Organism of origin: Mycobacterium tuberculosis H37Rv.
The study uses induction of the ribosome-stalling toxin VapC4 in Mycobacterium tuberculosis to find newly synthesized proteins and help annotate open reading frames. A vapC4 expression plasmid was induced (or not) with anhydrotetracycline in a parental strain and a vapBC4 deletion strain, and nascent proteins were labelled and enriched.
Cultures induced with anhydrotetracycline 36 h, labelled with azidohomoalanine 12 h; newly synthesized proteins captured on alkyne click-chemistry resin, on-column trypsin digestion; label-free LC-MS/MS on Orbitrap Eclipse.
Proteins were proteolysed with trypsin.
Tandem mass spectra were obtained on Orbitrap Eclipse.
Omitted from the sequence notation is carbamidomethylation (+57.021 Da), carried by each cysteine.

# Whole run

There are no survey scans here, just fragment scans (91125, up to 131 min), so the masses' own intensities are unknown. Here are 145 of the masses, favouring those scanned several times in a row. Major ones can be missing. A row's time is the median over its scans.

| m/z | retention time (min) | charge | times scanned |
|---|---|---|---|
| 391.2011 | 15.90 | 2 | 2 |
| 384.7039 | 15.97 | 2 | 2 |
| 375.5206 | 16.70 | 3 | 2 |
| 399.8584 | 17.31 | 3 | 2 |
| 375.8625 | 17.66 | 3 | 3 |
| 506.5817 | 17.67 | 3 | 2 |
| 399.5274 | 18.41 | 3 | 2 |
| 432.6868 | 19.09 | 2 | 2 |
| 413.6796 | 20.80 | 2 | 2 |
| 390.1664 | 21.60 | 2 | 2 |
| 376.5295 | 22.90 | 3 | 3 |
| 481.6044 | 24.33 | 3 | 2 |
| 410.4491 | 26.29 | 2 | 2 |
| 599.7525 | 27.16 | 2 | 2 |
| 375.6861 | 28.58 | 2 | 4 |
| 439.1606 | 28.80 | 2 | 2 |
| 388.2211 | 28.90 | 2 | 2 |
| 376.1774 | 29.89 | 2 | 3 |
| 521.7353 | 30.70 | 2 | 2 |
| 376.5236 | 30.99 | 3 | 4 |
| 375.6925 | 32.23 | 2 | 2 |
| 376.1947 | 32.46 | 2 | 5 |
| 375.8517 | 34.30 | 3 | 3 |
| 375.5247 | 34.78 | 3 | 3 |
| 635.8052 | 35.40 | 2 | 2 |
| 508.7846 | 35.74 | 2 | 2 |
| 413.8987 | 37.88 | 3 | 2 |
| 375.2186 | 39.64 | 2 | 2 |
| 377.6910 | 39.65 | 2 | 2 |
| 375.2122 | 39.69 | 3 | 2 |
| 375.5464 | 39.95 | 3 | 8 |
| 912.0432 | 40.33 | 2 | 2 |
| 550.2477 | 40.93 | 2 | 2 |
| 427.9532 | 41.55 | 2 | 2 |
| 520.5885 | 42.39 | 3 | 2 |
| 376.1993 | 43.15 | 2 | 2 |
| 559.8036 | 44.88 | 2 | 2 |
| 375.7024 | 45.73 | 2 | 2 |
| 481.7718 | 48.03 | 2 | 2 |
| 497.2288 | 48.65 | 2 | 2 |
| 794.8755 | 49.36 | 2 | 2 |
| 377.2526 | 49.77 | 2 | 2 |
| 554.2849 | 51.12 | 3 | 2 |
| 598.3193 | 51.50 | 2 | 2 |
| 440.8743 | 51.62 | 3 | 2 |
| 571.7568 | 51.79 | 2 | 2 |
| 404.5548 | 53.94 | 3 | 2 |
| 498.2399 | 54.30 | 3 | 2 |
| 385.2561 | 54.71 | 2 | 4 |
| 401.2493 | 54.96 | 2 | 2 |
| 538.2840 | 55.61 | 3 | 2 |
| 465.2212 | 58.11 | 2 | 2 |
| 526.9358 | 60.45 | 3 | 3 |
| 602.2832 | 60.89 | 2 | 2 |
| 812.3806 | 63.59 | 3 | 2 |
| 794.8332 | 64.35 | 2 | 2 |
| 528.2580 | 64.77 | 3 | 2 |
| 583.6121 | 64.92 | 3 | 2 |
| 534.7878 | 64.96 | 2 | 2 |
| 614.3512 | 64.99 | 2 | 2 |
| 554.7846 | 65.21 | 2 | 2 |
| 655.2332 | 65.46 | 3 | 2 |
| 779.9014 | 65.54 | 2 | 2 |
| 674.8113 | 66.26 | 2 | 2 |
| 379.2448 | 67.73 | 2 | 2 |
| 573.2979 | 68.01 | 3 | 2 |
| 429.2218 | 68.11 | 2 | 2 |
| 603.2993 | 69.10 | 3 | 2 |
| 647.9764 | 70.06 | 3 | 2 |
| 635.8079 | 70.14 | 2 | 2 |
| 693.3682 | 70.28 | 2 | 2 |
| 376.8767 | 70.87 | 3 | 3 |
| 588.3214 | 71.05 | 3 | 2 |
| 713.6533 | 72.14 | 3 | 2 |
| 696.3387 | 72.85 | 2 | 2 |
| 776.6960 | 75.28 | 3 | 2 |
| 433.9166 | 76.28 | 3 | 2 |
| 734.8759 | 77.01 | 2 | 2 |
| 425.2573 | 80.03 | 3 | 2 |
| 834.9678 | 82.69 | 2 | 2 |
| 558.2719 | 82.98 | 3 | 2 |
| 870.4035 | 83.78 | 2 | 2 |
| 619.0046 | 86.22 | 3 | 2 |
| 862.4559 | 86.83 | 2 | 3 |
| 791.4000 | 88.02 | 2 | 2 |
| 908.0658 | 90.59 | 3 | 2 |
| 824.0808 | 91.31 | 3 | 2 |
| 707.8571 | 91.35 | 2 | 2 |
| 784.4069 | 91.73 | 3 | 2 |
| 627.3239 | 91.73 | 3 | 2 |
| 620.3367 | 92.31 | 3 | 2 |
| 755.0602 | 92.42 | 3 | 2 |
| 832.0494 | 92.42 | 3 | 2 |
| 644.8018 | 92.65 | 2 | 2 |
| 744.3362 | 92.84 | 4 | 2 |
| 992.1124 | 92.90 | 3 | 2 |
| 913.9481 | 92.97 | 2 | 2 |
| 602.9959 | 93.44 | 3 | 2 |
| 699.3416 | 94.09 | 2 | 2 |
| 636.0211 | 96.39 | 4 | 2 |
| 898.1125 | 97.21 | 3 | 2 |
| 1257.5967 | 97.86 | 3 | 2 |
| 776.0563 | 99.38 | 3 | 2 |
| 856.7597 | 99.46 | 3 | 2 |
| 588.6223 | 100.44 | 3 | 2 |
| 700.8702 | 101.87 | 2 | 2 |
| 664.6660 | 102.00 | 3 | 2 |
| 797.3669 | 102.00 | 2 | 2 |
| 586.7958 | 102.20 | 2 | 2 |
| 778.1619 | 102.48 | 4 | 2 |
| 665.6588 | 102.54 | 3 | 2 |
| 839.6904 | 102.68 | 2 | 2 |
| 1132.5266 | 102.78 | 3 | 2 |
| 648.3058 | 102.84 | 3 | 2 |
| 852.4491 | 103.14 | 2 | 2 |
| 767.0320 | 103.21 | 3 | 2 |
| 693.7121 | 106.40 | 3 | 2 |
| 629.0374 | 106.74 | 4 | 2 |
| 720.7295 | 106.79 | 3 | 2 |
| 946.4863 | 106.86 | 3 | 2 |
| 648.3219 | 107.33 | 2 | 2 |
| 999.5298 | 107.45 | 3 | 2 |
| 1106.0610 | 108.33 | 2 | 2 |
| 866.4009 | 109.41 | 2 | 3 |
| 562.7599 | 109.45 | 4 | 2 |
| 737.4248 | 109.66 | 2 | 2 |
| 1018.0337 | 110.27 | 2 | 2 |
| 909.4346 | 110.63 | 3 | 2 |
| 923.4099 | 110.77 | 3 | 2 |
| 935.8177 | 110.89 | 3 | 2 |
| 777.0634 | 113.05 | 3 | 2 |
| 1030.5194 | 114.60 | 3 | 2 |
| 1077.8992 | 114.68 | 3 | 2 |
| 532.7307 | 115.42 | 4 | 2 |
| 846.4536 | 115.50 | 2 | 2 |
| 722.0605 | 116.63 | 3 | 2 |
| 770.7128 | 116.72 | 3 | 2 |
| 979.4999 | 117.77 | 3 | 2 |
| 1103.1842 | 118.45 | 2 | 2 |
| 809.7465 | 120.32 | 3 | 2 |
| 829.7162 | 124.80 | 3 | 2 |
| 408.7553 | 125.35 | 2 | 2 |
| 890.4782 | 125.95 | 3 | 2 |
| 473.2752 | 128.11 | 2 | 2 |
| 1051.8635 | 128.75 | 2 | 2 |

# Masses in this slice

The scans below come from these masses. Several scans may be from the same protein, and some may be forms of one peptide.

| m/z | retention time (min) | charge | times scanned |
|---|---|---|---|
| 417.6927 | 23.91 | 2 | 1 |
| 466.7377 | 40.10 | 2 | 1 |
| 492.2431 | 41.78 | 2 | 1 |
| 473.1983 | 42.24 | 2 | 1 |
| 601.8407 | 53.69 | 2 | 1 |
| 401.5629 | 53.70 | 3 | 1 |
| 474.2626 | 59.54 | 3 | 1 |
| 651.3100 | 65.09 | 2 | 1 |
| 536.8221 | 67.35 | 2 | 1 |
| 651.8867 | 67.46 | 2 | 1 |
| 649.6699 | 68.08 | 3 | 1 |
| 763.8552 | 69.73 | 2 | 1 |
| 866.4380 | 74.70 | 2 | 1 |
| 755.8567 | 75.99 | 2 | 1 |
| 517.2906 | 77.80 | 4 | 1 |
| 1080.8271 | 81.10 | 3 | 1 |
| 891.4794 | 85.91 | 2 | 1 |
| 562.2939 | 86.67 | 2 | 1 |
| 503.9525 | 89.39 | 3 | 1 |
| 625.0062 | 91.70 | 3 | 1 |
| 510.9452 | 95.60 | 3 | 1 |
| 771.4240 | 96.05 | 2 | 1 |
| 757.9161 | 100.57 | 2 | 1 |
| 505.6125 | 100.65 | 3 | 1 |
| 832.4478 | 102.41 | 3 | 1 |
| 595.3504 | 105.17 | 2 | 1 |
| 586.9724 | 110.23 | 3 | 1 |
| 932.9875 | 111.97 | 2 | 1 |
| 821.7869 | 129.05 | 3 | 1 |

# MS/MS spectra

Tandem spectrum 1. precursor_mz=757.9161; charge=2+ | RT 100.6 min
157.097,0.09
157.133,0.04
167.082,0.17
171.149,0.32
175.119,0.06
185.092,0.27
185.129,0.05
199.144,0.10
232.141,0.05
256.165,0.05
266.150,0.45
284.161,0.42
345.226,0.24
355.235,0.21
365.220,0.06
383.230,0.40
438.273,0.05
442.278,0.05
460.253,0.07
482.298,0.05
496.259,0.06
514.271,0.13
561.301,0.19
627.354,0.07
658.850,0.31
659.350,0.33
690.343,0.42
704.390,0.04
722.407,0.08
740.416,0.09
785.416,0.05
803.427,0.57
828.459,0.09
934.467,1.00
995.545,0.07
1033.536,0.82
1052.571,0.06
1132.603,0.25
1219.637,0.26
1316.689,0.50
What each peak is:
175.119: y1
232.141: y2
345.226: y3
460.253: y4
561.301: y5
690.343: y6
803.427: y7
934.467: y8
1033.536: y9
1132.603: y10
1219.637: y11
1316.689: y12
658.850: y12(2+)
199.144: b2
383.230: b4
482.298: b5
785.416: y7-H2O
365.220: b4-H2O
171.149: a2
355.235: a4
157.097: internal PS-CO
167.082: internal PS-H2O
185.092: internal PS
266.150: internal VPS-H2O
284.161: internal VPS
514.271: internal PSVVM
627.354: internal PSVVML
659.350: y12(2+)+i
Peptide: VVPSVVMLETDLGR (very strong, 99%)
Source protein: Serine protease PepD (pepD, O53896)

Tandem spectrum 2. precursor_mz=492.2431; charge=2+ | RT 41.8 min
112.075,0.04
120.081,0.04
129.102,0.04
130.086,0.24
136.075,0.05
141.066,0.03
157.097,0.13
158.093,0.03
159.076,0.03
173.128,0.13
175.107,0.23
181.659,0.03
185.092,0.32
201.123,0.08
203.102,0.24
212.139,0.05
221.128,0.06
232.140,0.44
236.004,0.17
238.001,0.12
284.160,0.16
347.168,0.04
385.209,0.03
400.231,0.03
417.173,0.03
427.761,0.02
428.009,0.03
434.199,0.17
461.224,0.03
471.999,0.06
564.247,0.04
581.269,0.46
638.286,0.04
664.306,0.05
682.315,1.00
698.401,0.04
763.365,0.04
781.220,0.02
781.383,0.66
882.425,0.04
What each peak is:
232.140: y2
347.168: y3
434.199: y4
581.269: y5
682.315: y6
781.383: y7
882.425: y8
203.102: b2
158.093: y1-NH3
417.173: y4-NH3
564.247: y5-NH3
664.306: y6-H2O
763.365: y7-H2O
185.092: b2-H2O
284.160: b3-H2O
385.209: b4-H2O
175.107: a2
173.128: internal TV-CO
201.123: internal TV
120.081: immonium F
Peptide: TTVTFSDGR (very strong, 99%)
Source protein: Serine protease PepD (pepD, O53896)

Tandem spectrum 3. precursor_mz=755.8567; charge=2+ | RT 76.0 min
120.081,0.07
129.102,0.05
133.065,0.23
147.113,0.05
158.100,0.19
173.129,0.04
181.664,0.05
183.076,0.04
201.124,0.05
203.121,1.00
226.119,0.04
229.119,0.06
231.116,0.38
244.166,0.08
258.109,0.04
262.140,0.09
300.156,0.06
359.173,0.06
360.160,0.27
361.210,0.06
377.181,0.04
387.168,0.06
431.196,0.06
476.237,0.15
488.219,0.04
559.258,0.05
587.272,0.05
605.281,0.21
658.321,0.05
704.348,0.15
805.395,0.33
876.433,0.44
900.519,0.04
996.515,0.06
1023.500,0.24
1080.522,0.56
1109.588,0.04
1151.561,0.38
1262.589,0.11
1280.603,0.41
What each peak is:
147.113: y1
262.140: y2
361.210: y3
476.237: y4
605.281: y5
704.348: y6
805.395: y7
876.433: y8
1023.500: y9
1080.522: y10
1151.561: y11
1280.603: y12
231.116: b2
360.160: b3
431.196: b4
488.219: b5
129.102: y1-H2O
587.272: y5-H2O
1262.589: y12-H2O
203.121: a2
173.129: internal TV-CO
201.124: internal TV
229.119: internal VE
258.109: internal EAG
300.156: internal VEA
377.181: internal GFAT
120.081: immonium F
Peptide: MVEAGFATVEDVDK (very strong, 99%)
Source protein: 3-hydroxybutyryl-CoA dehydrogenase (fadB2, P9WNP7)

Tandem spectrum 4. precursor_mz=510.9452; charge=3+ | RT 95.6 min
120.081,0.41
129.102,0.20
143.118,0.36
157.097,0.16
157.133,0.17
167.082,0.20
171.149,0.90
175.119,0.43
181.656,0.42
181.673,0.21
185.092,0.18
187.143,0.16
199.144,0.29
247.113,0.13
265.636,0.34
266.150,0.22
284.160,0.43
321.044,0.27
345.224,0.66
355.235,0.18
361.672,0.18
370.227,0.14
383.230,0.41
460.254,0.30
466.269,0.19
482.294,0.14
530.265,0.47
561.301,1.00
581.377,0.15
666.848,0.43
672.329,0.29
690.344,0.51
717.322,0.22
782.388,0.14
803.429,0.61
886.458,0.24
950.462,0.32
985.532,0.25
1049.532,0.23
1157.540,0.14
Against scan 1, this peptide measures about 16.00 Da heavier. The peaks in common include that scan's b4, b5, y1, y3, y4, y5, y6 and y7. Moved by the same mass, divided by the ion's charge: scan 1's y8 to 950.462, y9 to 1049.532, y12(2+) to 666.848.
What each peak is:
175.119: y1
345.224: y3
460.254: y4
561.301: y5
690.344: y6
803.429: y7
950.462: y8
1049.532: y9
666.848: y12(2+)
199.144: b2
383.230: b4
482.294: b5
672.329: y6-H2O
985.532: y9-CH4SO
171.149: a2
355.235: a4
157.097: internal PS-CO
167.082: internal PS-H2O
185.092: internal PS
247.113: internal VM[Oxidation]
266.150: internal VPS-H2O
284.160: internal VPS
530.265: internal PSVVM[Oxidation]
Peptide: VVPSVVM[Oxidation]LETDLGR (very strong, 99%)
Source protein: Serine protease PepD (pepD, O53896)

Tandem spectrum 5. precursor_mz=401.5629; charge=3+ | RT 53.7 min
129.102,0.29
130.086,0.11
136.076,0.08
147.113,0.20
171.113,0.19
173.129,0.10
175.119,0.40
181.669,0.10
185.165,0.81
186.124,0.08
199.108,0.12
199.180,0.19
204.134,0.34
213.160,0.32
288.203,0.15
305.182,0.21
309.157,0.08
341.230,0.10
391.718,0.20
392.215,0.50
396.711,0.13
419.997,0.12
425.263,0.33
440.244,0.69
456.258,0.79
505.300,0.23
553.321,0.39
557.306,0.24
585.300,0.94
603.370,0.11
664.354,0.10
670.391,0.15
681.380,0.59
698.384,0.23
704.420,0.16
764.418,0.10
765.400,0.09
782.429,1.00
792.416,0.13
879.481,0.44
What each peak is:
147.113: y1
204.134: y2
305.182: y3
392.215: y4
505.300: y5
341.230: b3
456.258: b4
585.300: b5
698.384: b6
129.102: y1-H2O
130.086: y1-NH3
186.124: y2-H2O
557.306: a5
670.391: a6
Peptide: RIADELISTGK (very strong, 99%)
Source protein: Serine protease PepD (pepD, O53896)
Further peaks fit a co-eluting peptide: VLIPTQQHIR (3+), giving y1 175.119, b2 213.160, y2 288.203, y3 425.263, y4 553.321, y5 681.380, y6 782.429, y7 879.481

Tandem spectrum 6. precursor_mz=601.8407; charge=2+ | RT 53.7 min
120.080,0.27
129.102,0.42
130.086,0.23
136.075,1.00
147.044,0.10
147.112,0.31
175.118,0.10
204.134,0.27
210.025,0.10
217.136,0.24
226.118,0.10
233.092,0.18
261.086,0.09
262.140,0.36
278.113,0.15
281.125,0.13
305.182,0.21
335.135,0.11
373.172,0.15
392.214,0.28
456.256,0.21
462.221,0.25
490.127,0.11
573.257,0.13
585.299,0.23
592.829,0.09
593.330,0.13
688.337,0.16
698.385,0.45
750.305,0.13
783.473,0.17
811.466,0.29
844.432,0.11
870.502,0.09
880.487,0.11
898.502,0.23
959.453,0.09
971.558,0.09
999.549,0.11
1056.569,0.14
Same neutral mass as scan 5, at another charge and at about the same time. Recurring here: that scan's b4, b5, b6, y1, y2, y3 and y4.
What each peak is:
147.112: y1
204.134: y2
305.182: y3
392.214: y4
456.256: b4
585.299: b5
698.385: b6
811.466: b7
898.502: b8
999.549: b9
1056.569: b10
129.102: y1-H2O
130.086: y1-NH3
844.432: y8-H2O
880.487: b8-H2O
783.473: a7
870.502: a8
971.558: a9
592.829: precursor-H2O(2+)
593.330: precursor-NH3(2+)
Peptide: RIADELISTGK (very strong, 99%)
Source protein: Serine protease PepD (pepD, O53896)

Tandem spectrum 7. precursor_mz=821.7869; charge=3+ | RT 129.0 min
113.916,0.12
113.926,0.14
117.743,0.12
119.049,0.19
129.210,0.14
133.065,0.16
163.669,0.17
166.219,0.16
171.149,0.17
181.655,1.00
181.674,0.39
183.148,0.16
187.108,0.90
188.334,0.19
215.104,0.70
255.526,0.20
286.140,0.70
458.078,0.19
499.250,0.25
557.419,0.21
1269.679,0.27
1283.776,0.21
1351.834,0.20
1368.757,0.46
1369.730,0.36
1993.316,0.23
What each peak is:
1269.679: y12
1368.757: y13
215.104: b2
286.140: b3
187.108: a2
Peptide: DVAVDVAAAALVVVTADLGTLNHTK (weak, 60%) or none of these (weak, 40%)
Source protein: Dethiobiotin synthetase BioD (bioD, P9WPQ5), if the peptide is right

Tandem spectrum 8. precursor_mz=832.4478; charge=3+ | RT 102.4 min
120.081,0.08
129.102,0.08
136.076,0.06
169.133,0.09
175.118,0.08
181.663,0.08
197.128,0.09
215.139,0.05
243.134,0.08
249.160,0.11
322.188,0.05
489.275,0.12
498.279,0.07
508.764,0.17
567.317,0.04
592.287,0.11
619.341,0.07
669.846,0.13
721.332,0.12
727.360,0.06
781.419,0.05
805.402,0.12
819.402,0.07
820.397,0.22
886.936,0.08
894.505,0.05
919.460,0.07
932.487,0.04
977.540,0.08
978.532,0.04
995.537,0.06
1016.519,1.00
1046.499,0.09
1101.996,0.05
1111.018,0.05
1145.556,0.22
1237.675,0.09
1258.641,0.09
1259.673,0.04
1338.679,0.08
What each peak is:
175.118: y1
592.287: y5
721.332: y6
820.397: y7
919.460: y8
1016.519: y9
508.764: y9(2+)
1145.556: y10
1258.641: y11
781.419: b8
894.505: b9
995.537: b10
498.279: b10(2+)
1237.675: b12
619.341: b12(2+)
977.540: b10-H2O
978.532: b10-NH3
489.275: b10-H2O(2+)
169.133: internal PV-CO
197.128: internal PV
215.139: internal LT
243.134: internal LE
Peptide: AQKPVADALTLELEPVVEANMTR (very strong, 99%)
Source protein: Putative acyl-[acyl-carrier-protein] desaturase DesA2 (desA2, P9WNZ5)

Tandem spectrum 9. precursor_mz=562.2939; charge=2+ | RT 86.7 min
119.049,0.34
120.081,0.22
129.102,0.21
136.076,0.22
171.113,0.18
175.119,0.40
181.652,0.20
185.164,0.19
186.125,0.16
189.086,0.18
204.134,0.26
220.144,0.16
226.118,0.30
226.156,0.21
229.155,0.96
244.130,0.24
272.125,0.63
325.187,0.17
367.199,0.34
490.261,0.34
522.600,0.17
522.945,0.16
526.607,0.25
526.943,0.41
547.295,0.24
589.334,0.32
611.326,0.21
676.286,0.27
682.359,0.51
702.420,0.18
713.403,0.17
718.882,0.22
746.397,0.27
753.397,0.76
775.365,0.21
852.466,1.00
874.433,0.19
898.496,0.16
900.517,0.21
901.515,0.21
What each peak is:
204.134: y2
367.199: y3
611.326: y5
682.359: y6
753.397: y7
852.466: y8
272.125: b3
129.102: y1-H2O
186.125: y2-H2O
244.130: a3
136.076: immonium Y
Peptide: DGVVAAMLYGK (very strong, 99%)
Source protein: Uncharacterized protein Rv2067c (Rv2067c, P9WLL9) (or a close relative)

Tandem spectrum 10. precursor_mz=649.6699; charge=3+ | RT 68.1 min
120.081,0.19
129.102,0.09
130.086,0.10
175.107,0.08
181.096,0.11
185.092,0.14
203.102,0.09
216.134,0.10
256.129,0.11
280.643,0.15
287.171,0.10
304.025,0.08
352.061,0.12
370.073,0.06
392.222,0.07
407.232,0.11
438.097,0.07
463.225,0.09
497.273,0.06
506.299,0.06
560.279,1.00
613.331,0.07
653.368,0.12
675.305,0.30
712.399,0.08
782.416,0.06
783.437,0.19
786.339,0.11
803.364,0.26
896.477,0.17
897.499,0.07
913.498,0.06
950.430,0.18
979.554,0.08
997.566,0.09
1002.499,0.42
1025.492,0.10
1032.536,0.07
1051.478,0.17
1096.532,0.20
What each peak is:
463.225: y5
560.279: y6
280.643: y6(2+)
675.305: y7
803.364: y8
950.430: y9
1051.478: y10
216.134: b2
287.171: b3
613.331: b7
712.399: b8
783.437: b9
392.222: b9(2+)
997.566: b11
786.339: y8-NH3
979.554: b11-H2O
185.092: internal PS
497.273: internal PGATVA
120.081: immonium F
Peptide: SKAPGATVALTFQDPSGGSR (very strong, 99%)
Source protein: Serine protease PepD (pepD, O53896)
Further peaks fit a co-eluting peptide: TTAENEFVM[Oxidation]LK (2+), giving b2 203.102, y3 407.232, y4 506.299, y5 653.368, y6 782.416, y8 1025.492, y9 1096.532

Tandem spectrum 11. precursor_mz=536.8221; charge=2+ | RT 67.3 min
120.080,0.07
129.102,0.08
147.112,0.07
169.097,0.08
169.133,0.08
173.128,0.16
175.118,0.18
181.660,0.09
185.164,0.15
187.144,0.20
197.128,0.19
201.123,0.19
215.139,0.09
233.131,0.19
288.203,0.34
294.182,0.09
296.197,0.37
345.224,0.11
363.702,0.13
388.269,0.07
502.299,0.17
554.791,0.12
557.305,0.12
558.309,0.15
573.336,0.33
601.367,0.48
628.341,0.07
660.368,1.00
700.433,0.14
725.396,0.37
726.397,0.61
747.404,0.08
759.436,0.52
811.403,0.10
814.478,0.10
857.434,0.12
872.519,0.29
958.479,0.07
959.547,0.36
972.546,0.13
What each peak is:
175.118: y1
573.336: y5
660.368: y6
759.436: y7
872.519: y8
959.547: y9
201.123: b2
296.197: b3-H2O
173.128: a2
Peptide: ISLVSPTTVR (very strong, 99%)
Source protein: Conserved protein (Rv3207c, O05859)
Further peaks fit a co-eluting peptide: ITMPAPDGIR (2+), giving b2 215.139, y2 288.203, y3 345.224, y5 557.305, y6 628.341, y7 725.396

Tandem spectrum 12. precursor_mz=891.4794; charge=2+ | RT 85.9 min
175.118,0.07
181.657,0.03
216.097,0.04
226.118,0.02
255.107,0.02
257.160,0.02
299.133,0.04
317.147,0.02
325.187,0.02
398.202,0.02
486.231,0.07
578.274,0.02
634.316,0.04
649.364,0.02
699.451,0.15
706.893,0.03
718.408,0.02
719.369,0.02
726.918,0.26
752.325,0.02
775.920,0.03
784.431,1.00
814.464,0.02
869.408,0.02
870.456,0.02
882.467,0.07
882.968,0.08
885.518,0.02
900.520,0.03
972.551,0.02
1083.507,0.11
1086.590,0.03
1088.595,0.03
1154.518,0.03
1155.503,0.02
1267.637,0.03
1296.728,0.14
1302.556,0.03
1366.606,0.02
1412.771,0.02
What each peak is:
175.118: y1
699.451: y7
885.518: y9
972.551: y10
1086.590: y11
1296.728: y13
726.918: y14(2+)
784.431: y15(2+)
486.231: b4
1083.507: b10
1267.637: b12
634.316: b12(2+)
719.369: b14(2+)
257.160: y2-NH3
718.408: y14-NH3(2+)
775.920: y15-NH3(2+)
882.467: precursor-H2O(2+)
882.968: precursor-NH3(2+)
325.187: internal PIN
Peptide: VDDRPINSADALVAAVR (very strong, 99%)
Source protein: Serine protease PepD (pepD, O53896)

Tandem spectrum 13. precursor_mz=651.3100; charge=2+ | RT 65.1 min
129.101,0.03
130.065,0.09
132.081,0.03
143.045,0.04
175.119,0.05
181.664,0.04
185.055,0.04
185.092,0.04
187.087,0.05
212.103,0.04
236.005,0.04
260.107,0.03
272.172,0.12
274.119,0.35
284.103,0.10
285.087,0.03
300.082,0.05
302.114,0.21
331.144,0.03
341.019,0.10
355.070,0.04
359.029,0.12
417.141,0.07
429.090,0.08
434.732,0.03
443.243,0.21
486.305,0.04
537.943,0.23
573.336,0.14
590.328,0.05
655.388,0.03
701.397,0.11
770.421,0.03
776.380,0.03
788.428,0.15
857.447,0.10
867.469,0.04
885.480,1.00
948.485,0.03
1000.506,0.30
What each peak is:
175.119: y1
272.172: y2
486.305: y4
573.336: y5
701.397: y6
788.428: y7
885.480: y8
443.243: y8(2+)
1000.506: y9
302.114: b2
417.141: b3
770.421: y7-H2O
867.469: y8-H2O
434.732: y8-NH3(2+)
284.103: b2-H2O
274.119: a2
185.092: internal PS
Peptide: DWDPSQSTLPR (very strong, 99%)
Source protein: Putative acyl-[acyl-carrier-protein] desaturase DesA2 (desA2, P9WNZ5)
Further peaks fit a co-eluting peptide: MGAAISDAAPQLR (2+), giving b3 260.107, b4 331.144, y6 655.388, y8 857.447

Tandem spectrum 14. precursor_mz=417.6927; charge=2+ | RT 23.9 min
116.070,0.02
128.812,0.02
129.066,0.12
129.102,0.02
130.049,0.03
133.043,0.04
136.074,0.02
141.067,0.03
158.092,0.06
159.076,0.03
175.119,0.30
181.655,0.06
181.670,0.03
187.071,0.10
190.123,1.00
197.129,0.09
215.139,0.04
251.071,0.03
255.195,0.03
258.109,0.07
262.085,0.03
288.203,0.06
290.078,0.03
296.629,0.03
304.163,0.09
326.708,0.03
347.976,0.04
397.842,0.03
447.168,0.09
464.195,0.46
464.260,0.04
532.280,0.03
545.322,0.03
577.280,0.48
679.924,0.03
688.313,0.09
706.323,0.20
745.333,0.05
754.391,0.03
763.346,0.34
What each peak is:
175.119: y1
304.163: y2
464.195: y3
577.280: y4
706.323: y5
763.346: y6
129.066: b2
258.109: b3
158.092: y1-NH3
447.168: y3-NH3
688.313: y5-H2O
745.333: y6-H2O
159.076: internal GE-CO
187.071: internal GE
133.043: immonium C(cam)
Peptide: AGELCER (very strong, 99%)
Source protein: Conserved protein (Rv1769, O06802)

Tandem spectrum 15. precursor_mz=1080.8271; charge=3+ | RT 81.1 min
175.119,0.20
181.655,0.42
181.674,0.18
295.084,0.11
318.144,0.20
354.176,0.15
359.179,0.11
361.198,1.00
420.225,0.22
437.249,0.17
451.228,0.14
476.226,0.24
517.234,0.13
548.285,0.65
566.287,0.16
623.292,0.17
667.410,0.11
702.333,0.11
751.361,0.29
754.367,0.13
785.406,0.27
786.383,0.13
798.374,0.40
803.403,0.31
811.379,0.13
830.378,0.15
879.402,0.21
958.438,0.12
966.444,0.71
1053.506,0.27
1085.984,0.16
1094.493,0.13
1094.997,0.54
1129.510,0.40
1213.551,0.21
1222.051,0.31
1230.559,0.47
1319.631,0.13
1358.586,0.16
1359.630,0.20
What each peak is:
175.119: y1
361.198: y2
476.226: y3
623.292: y4
751.361: y5
879.402: y6
966.444: y7
1129.510: y8
1230.559: y9
1358.586: y10
1094.493: y18(2+)
1222.051: y21(2+)
798.374: b7
1053.506: b10
1213.551: y9-NH3
1085.984: y18-NH3(2+)
318.144: internal PGY
354.176: internal PQQ
420.225: internal PPPQ
451.228: internal PPQQ
548.285: internal PPPQQ
Peptide: YSPPPQQPGTPGYAQGQQQTYSQQFDWR (strong, 90%)
Source protein: Serine protease PepD (pepD, O53896)

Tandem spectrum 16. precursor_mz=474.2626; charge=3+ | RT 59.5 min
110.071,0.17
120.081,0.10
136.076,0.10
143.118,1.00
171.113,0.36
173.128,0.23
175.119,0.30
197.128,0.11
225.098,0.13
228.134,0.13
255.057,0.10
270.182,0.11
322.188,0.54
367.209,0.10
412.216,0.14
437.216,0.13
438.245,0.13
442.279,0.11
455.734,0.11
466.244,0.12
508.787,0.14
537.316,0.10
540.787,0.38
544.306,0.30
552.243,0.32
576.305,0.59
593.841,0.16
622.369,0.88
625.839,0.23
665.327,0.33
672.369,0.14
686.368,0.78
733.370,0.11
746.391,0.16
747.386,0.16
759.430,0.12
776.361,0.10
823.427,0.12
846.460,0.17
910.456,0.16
What each peak is:
175.119: y1
442.279: y4
686.368: y6
823.427: y7
412.216: y7(2+)
910.456: y8
455.734: y8(2+)
540.787: y10(2+)
576.305: y11(2+)
625.839: y12(2+)
171.113: b2
270.182: b3
622.369: y6-CH4SO
759.430: y7-CH4SO
846.460: y8-CH4SO
508.787: y10-CH4SO(2+)
544.306: y11-CH4SO(2+)
593.841: y12-CH4SO(2+)
143.118: a2
225.098: internal SH
228.134: internal VAG
110.071: immonium H
Peptide: AVVAGLSHPM[Oxidation]GPLR (very strong, 99%)
Source protein: 3-hydroxybutyryl-CoA dehydrogenase (fadB2, P9WNP7)

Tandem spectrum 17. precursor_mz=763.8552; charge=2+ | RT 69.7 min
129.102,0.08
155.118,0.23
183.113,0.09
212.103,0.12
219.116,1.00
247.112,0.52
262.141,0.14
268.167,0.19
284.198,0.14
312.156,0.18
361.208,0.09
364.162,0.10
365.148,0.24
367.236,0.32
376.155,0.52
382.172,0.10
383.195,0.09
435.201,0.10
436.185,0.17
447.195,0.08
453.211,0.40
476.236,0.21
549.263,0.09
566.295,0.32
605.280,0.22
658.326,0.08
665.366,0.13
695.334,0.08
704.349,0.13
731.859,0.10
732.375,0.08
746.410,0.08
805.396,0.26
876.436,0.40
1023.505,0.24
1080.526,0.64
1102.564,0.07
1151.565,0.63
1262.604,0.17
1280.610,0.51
Against scan 3, the neutral mass is about 16.00 Da heavier. Recurring here: scan 3's y5, y6, y7, y8, y9, y10, y11 and y12. Moved by the same mass: that scan's b2 to 247.112, b3 to 376.155, b4 to 447.195.
What each peak is:
262.141: y2
361.208: y3
476.236: y4
605.280: y5
704.349: y6
805.396: y7
876.436: y8
1023.505: y9
1080.526: y10
1151.565: y11
1280.610: y12
247.112: b2
376.155: b3
447.195: b4
129.102: y1-H2O
1262.604: y12-H2O
183.113: b2-CH4SO
312.156: b3-CH4SO
383.195: b4-CH4SO
658.326: b7-CH4SO
219.116: a2
731.859: precursor-CH4SO(2+)
Peptide: M[Oxidation]VEAGFATVEDVDK (very strong, 99%)
Source protein: 3-hydroxybutyryl-CoA dehydrogenase (fadB2, P9WNP7)

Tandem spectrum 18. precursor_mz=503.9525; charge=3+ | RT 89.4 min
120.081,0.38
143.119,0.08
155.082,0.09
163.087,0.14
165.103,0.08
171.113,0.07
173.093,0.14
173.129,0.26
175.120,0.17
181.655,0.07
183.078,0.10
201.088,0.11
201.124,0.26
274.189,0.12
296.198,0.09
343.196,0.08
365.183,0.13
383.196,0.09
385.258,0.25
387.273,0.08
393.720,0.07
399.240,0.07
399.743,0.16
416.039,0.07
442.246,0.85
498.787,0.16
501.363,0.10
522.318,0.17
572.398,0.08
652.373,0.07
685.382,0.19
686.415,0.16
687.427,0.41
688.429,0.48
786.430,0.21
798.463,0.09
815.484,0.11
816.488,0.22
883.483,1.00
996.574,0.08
What each peak is:
175.120: y1
385.258: y3
522.318: y4
685.382: y5
343.196: y5(2+)
786.430: y6
393.720: y6(2+)
883.483: y7
442.246: y7(2+)
996.574: y8
498.787: y8(2+)
201.088: b2
183.078: b2-H2O
383.196: b4-H2O
173.093: a2
173.129: internal IS-CO
201.124: internal IS
Peptide: EAISLLPTYHPLR (very strong, 99%)
Source protein: Uncharacterized protein Rv2067c (Rv2067c, P9WLL9) (or a close relative)

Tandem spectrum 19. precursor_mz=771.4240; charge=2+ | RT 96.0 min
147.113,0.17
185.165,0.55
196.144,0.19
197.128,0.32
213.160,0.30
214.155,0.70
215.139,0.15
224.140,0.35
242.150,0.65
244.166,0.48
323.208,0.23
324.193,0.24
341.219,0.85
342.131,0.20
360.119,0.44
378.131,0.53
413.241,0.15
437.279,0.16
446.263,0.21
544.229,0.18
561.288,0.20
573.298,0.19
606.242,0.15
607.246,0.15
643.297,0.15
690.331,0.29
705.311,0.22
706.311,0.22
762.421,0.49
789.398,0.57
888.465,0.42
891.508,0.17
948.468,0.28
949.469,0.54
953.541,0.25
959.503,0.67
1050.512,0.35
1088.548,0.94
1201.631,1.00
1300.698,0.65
What each peak is:
147.113: y1
446.263: y4
561.288: y5
690.331: y6
789.398: y7
888.465: y8
959.503: y9
1088.548: y10
1201.631: y11
1300.698: y12
242.150: b2
341.219: b3
224.140: b2-H2O
323.208: b3-H2O
324.193: b3-NH3
437.279: b4-NH3
214.155: a2
762.421: precursor-H2O(2+)
185.165: internal LV-CO
213.160: internal LV
413.241: internal VIEA
Peptide: QLVIEAVVEDEAVK (very strong, 99%)
Source protein: 3-hydroxybutyryl-CoA dehydrogenase (fadB2, P9WNP7)

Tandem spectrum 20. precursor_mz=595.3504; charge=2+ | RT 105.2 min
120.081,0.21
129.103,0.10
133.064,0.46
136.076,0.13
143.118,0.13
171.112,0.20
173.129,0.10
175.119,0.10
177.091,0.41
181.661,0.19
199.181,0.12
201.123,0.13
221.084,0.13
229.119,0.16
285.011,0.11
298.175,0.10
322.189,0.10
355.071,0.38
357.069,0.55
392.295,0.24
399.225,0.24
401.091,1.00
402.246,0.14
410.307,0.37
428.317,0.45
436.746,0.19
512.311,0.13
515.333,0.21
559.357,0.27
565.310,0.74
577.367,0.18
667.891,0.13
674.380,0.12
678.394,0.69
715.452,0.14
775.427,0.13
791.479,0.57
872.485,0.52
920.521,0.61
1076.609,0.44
What each peak is:
175.119: y1
322.189: y2
565.310: y5
678.394: y6
791.479: y7
920.521: y8
1076.609: y10
171.112: b2
399.225: b4
512.311: b5
143.118: a2
120.081: immonium F
Peptide: IGVELLGSVFR (very strong, 99%)
Source protein: Uncharacterized protein Rv2067c (Rv2067c, P9WLL9) (or a close relative)
Further peaks fit a co-eluting peptide: IQFTPDLVPTDIIGTR (3+), giving y5 559.357, y6 674.380, y7 775.427, y8 872.485

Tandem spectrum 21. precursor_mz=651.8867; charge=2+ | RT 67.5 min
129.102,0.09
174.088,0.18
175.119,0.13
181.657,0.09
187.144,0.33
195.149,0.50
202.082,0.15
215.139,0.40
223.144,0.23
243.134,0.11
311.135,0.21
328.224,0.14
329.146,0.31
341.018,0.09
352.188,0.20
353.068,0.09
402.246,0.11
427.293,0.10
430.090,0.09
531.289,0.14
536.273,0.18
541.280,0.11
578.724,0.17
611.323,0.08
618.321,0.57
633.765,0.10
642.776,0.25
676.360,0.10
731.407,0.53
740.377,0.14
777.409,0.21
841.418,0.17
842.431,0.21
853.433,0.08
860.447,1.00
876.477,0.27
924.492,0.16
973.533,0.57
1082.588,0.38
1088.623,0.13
What each peak is:
676.360: y8
777.409: y9
876.477: y10
1088.623: y12
215.139: b2
328.224: b3
427.293: b4
129.102: y1-H2O
187.144: a2
Peptide: TILVVTGTGTGVGK (strong, 90%)
Source protein: Dethiobiotin synthetase BioD (bioD, P9WPQ5)

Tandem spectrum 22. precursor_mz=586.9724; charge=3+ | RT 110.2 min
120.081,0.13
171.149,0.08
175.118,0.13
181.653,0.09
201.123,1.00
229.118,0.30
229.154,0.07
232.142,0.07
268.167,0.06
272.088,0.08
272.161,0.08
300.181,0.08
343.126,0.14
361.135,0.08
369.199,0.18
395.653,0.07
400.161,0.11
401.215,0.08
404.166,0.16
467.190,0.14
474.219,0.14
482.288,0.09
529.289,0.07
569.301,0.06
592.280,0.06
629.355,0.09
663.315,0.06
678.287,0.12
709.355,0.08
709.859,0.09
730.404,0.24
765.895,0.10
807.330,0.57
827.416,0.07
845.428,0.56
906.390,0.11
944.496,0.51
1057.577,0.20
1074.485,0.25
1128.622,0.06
What each peak is:
175.118: y1
232.142: y2
369.199: y3
482.288: y4
629.355: y5
730.404: y6
845.428: y7
944.496: y8
1057.577: y9
529.289: y9(2+)
1128.622: y10
709.355: y13(2+)
765.895: y14(2+)
229.118: b2
827.416: y7-H2O
201.123: a2
272.161: internal SAL
361.135: internal SDSA
120.081: immonium F
709.859: y13(2+)+i
Peptide: DLLSDSALVDTFLHGR (very strong, 99%)
Source protein: Uncharacterized protein Rv2067c (Rv2067c, P9WLL9) (or a close relative)

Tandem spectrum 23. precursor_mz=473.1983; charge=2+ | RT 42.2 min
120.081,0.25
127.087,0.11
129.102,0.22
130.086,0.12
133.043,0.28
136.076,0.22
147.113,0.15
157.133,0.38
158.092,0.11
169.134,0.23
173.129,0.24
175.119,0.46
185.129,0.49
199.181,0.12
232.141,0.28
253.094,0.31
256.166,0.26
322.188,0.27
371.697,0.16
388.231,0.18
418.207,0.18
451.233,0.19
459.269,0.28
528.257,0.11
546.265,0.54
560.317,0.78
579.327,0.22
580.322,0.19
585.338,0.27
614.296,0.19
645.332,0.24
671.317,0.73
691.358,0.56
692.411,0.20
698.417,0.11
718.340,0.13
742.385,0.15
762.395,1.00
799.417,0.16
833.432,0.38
What each peak is:
175.119: y1
322.188: y2
451.233: y3
614.296: y4
671.317: y5
158.092: y1-NH3
120.081: immonium F
133.043: immonium C(cam)
136.076: immonium Y
Peptide: GGCGYEFR (very strong, 99%)
Source protein: Conserved protein (Rv3207c, O05859)
Further peaks fit a co-eluting peptide: LAAMTAAAAR (2+), giving b2 185.129, b3 256.166, y4 388.231, y5 459.269, y6 560.317, y7 691.358, y8 762.395, y9 833.432

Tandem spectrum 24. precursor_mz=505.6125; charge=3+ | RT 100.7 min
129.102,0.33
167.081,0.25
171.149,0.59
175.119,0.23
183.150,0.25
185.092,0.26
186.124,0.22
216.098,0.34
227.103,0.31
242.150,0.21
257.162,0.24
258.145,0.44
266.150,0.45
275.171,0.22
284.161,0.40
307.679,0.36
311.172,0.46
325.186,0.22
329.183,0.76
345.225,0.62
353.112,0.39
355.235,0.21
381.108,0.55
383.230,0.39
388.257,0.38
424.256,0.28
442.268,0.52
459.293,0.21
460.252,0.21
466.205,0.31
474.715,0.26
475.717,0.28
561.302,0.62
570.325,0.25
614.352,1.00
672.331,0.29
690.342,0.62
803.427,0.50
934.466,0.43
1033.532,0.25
Same neutral mass as scan 1, in a different charge state and at about the same time. The peaks in common include that scan's y1, y3, y4, y5, y6, y7, y8 and y9.
What each peak is:
175.119: y1
345.225: y3
460.252: y4
561.302: y5
690.342: y6
803.427: y7
934.466: y8
1033.532: y9
383.230: b4
672.331: y6-H2O
171.149: a2
355.235: a4
266.150: internal VPS-H2O
284.161: internal VPS
Peptide: VVPSVVMLETDLGR (very strong, 99%)
Source protein: Serine protease PepD (pepD, O53896)

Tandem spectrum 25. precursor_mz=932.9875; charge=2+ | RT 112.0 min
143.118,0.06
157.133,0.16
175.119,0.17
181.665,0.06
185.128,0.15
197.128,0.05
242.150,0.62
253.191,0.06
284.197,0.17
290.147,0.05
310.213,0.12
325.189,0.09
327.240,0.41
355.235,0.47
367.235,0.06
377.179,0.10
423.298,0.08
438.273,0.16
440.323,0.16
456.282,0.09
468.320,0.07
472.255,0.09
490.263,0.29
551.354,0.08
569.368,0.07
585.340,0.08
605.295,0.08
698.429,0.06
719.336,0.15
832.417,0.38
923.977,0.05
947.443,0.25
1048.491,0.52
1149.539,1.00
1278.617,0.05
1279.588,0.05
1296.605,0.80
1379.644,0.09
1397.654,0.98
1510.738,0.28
What each peak is:
175.119: y1
290.147: y2
377.179: y3
490.263: y4
605.295: y5
719.336: y6
832.417: y7
947.443: y8
1048.491: y9
1149.539: y10
1296.605: y11
1397.654: y12
1510.738: y13
185.128: b2
242.150: b3
355.235: b4
468.320: b5
569.368: b6
472.255: y4-H2O
1279.588: y11-NH3
1379.644: y12-H2O
551.354: b6-H2O
698.429: b7-H2O
157.133: a2
327.240: a4
440.323: a5
923.977: precursor-H2O(2+)
284.197: internal LGL
Peptide: ALGLLTFTTDLNDLSDR (very strong, 99%)
Source protein: 3-hydroxybutyryl-CoA dehydrogenase (fadB2, P9WNP7)

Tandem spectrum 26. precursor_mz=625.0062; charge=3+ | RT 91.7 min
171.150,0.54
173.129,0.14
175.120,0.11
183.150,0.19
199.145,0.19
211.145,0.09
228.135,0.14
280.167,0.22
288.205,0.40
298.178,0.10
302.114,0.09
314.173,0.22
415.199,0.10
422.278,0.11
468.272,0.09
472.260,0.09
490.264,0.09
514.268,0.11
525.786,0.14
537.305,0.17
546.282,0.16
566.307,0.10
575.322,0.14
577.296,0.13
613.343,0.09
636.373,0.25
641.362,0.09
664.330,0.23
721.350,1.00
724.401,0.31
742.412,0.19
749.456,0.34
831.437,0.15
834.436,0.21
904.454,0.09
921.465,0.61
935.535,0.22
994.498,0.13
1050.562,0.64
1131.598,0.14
What each peak is:
175.120: y1
288.205: y2
490.264: y4
577.296: y5
664.330: y6
721.350: y7
834.436: y8
921.465: y9
1131.598: y11
566.307: y11(2+)
228.135: b2
641.362: b7
742.412: b8
724.401: b8-H2O
183.150: internal PI-CO
211.145: internal PI
280.167: internal PIS-H2O
298.178: internal PIS
Peptide: VQGVSGLTPISLGSSSDLR (very strong, 99%)
Source protein: Serine protease PepD (pepD, O53896)
Further peaks fit a co-eluting peptide: VVDWLVDKFK (2+), giving b2 199.145, b3 314.173, y3 422.278, y4 537.305, y5 636.373, y6 749.456, y7 935.535, y8 1050.562

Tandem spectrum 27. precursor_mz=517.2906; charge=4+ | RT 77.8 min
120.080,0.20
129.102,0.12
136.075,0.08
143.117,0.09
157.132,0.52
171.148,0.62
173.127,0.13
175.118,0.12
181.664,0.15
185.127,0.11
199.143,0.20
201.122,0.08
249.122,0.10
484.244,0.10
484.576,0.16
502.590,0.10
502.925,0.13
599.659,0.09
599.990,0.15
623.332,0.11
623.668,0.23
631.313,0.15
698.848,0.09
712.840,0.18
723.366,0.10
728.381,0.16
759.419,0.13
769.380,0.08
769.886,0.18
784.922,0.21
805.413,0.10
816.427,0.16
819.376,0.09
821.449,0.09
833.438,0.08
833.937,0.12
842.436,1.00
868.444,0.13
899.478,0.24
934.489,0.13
What each peak is:
816.427: y6
728.381: y12(2+)
784.922: y13(2+)
842.436: y14(2+)
599.659: y15(3+)
934.489: y16(2+)
623.332: y16(3+)
199.143: b2
129.102: y1-H2O
833.438: y14-H2O(2+)
171.148: a2
157.132: internal AI-CO
173.127: internal IS-CO
185.127: internal AI
201.122: internal IS
136.075: immonium Y
599.990: y15(3+)+i
623.668: y16(3+)+i
833.937: y14-H2O(2+)+i
Peptide: VVAIDISRPALDHQQYLK (strong, 90%)
Source protein: Uncharacterized protein Rv2067c (Rv2067c, P9WLL9) (or a close relative)

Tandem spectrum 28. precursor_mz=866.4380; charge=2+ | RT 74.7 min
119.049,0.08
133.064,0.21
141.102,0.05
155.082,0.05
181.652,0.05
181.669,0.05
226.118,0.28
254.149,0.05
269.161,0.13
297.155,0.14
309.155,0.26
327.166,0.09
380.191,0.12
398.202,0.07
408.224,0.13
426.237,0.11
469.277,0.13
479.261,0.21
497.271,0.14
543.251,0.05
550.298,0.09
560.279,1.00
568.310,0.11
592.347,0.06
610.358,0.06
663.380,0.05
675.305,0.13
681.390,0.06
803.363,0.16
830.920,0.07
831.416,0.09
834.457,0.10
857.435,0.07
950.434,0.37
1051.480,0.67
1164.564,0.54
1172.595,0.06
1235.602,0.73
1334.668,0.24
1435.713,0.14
Relative to scan 10, this peptide measures about 215.13 Da lighter. The peaks in common include that scan's y6, y7, y8, y9 and y10. Moved by the same mass: scan 10's b7 to 398.202 (b5 here), b8 to 497.271 (b6 here), b9 to 568.310 (b7 here).
What each peak is:
560.279: y6
675.305: y7
803.363: y8
950.434: y9
1051.480: y10
1164.564: y11
1235.602: y12
1334.668: y13
1435.713: y14
830.920: y17(2+)
226.118: b3
297.155: b4
398.202: b5
497.271: b6
568.310: b7
681.390: b8
1172.595: b12
543.251: y6-NH3
380.191: b5-H2O
479.261: b6-H2O
550.298: b7-H2O
663.380: b8-H2O
141.102: a2
269.161: a4
469.277: a6
857.435: precursor-H2O(2+)
155.082: internal PG
327.166: internal PGAT
426.237: internal PGATV
831.416: y17(2+)+i
Peptide: APGATVALTFQDPSGGSR (very strong, 99%)
Source protein: Serine protease PepD (pepD, O53896)

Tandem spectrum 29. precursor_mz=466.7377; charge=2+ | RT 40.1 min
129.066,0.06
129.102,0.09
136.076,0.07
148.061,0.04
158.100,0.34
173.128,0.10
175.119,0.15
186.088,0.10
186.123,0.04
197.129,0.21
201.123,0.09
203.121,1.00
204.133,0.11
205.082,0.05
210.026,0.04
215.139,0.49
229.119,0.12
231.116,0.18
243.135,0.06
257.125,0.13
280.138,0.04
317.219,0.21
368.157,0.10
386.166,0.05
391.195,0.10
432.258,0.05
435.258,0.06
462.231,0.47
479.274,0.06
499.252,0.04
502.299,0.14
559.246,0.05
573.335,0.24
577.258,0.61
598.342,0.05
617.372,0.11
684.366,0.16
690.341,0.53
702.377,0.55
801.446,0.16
What each peak is:
175.119: y1
391.195: y3
462.231: y4
577.258: y5
690.341: y6
243.135: b2
559.246: y5-H2O
215.139: a2
Peptide: EILDASER (very strong, 99%)
Source protein: Conserved protein (Rv1769, O06802)
Further peaks fit a co-eluting peptide: MVEAGQLGK (2+), giving y2 204.133, b2 231.116, y3 317.219, y5 502.299, y6 573.335, y7 702.377, y8 801.446

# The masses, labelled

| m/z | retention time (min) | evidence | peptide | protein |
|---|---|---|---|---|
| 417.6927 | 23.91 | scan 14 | AGELCER | Conserved protein (O06802) |
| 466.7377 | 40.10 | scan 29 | EILDASER | Conserved protein (O06802) |
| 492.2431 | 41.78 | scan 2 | TTVTFSDGR | pepD |
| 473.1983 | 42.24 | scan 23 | GGCGYEFR | Conserved protein (O05859) |
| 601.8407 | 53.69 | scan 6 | RIADELISTGK | pepD |
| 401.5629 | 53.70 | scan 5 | RIADELISTGK | pepD |
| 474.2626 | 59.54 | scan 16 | AVVAGLSHPM[Oxidation]GPLR | fadB2 |
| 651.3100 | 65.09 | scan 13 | DWDPSQSTLPR | desA2 |
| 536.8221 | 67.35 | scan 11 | ISLVSPTTVR | Conserved protein (O05859) |
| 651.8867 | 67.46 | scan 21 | TILVVTGTGTGVGK | bioD |
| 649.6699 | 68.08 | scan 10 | SKAPGATVALTFQDPSGGSR | pepD |
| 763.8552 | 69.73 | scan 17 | M[Oxidation]VEAGFATVEDVDK | fadB2 |
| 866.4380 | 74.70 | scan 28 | APGATVALTFQDPSGGSR | pepD |
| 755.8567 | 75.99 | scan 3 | MVEAGFATVEDVDK | fadB2 |
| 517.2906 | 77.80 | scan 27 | VVAIDISRPALDHQQYLK | Rv2067c (or a close relative) |
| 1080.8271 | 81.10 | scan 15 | YSPPPQQPGTPGYAQGQQQTYSQQFDWR | pepD |
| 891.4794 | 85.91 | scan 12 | VDDRPINSADALVAAVR | pepD |
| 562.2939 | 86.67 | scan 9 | DGVVAAMLYGK | Rv2067c (or a close relative) |
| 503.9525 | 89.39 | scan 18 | EAISLLPTYHPLR | Rv2067c (or a close relative) |
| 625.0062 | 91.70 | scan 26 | VQGVSGLTPISLGSSSDLR | pepD |
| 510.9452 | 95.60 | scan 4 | VVPSVVM[Oxidation]LETDLGR | pepD |
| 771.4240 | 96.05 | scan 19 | QLVIEAVVEDEAVK | fadB2 |
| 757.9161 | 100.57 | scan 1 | VVPSVVMLETDLGR | pepD |
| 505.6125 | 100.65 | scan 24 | VVPSVVMLETDLGR | pepD |
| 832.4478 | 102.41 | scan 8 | AQKPVADALTLELEPVVEANMTR | desA2 |
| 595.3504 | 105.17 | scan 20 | IGVELLGSVFR | Rv2067c (or a close relative) |
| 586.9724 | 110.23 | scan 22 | DLLSDSALVDTFLHGR | Rv2067c (or a close relative) |
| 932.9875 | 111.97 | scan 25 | ALGLLTFTTDLNDLSDR | fadB2 |
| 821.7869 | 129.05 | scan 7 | DVAVDVAAAALVVVTADLGTLNHTK (uncertain) | bioD, if the peptide is right |

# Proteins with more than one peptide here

- Scans 1, 2, 4, 5, 6, 10, 12, 15, 24, 26 and 28: 8 peptides of Serine protease PepD (pepD, O53896). These scans cover residues 25-52, 163-176, 214-222, 242-260, 363-373 and 417-453 of its 464 residues.
- Scans 3, 16, 17, 19 and 25: 4 peptides of 3-hydroxybutyryl-CoA dehydrogenase (fadB2, P9WNP7). These scans cover residues 69-99 and 207-234 of its 286 residues.
- Scans 8 and 13: 2 peptides of Putative acyl-[acyl-carrier-protein] desaturase DesA2 (desA2, P9WNZ5). These scans cover residues 2-24 and 53-63 of its 275 residues.
- Scans 9, 18, 20, 22 and 27: 5 peptides of Uncharacterized protein Rv2067c (Rv2067c, P9WLL9). These scans cover residues 81-98, 152-162, 166-176, 192-204 and 212-227 of its 407 residues. Each could also come from a close relative.
- Scans 11 and 23: 2 peptides of Conserved protein (Rv3207c, O05859). These scans cover residues 160-177 of its 285 residues.
- Scans 14 and 29: 2 peptides of Conserved protein (Rv1769, O06802). These scans cover residues 76-83 and 381-387 of its 414 residues.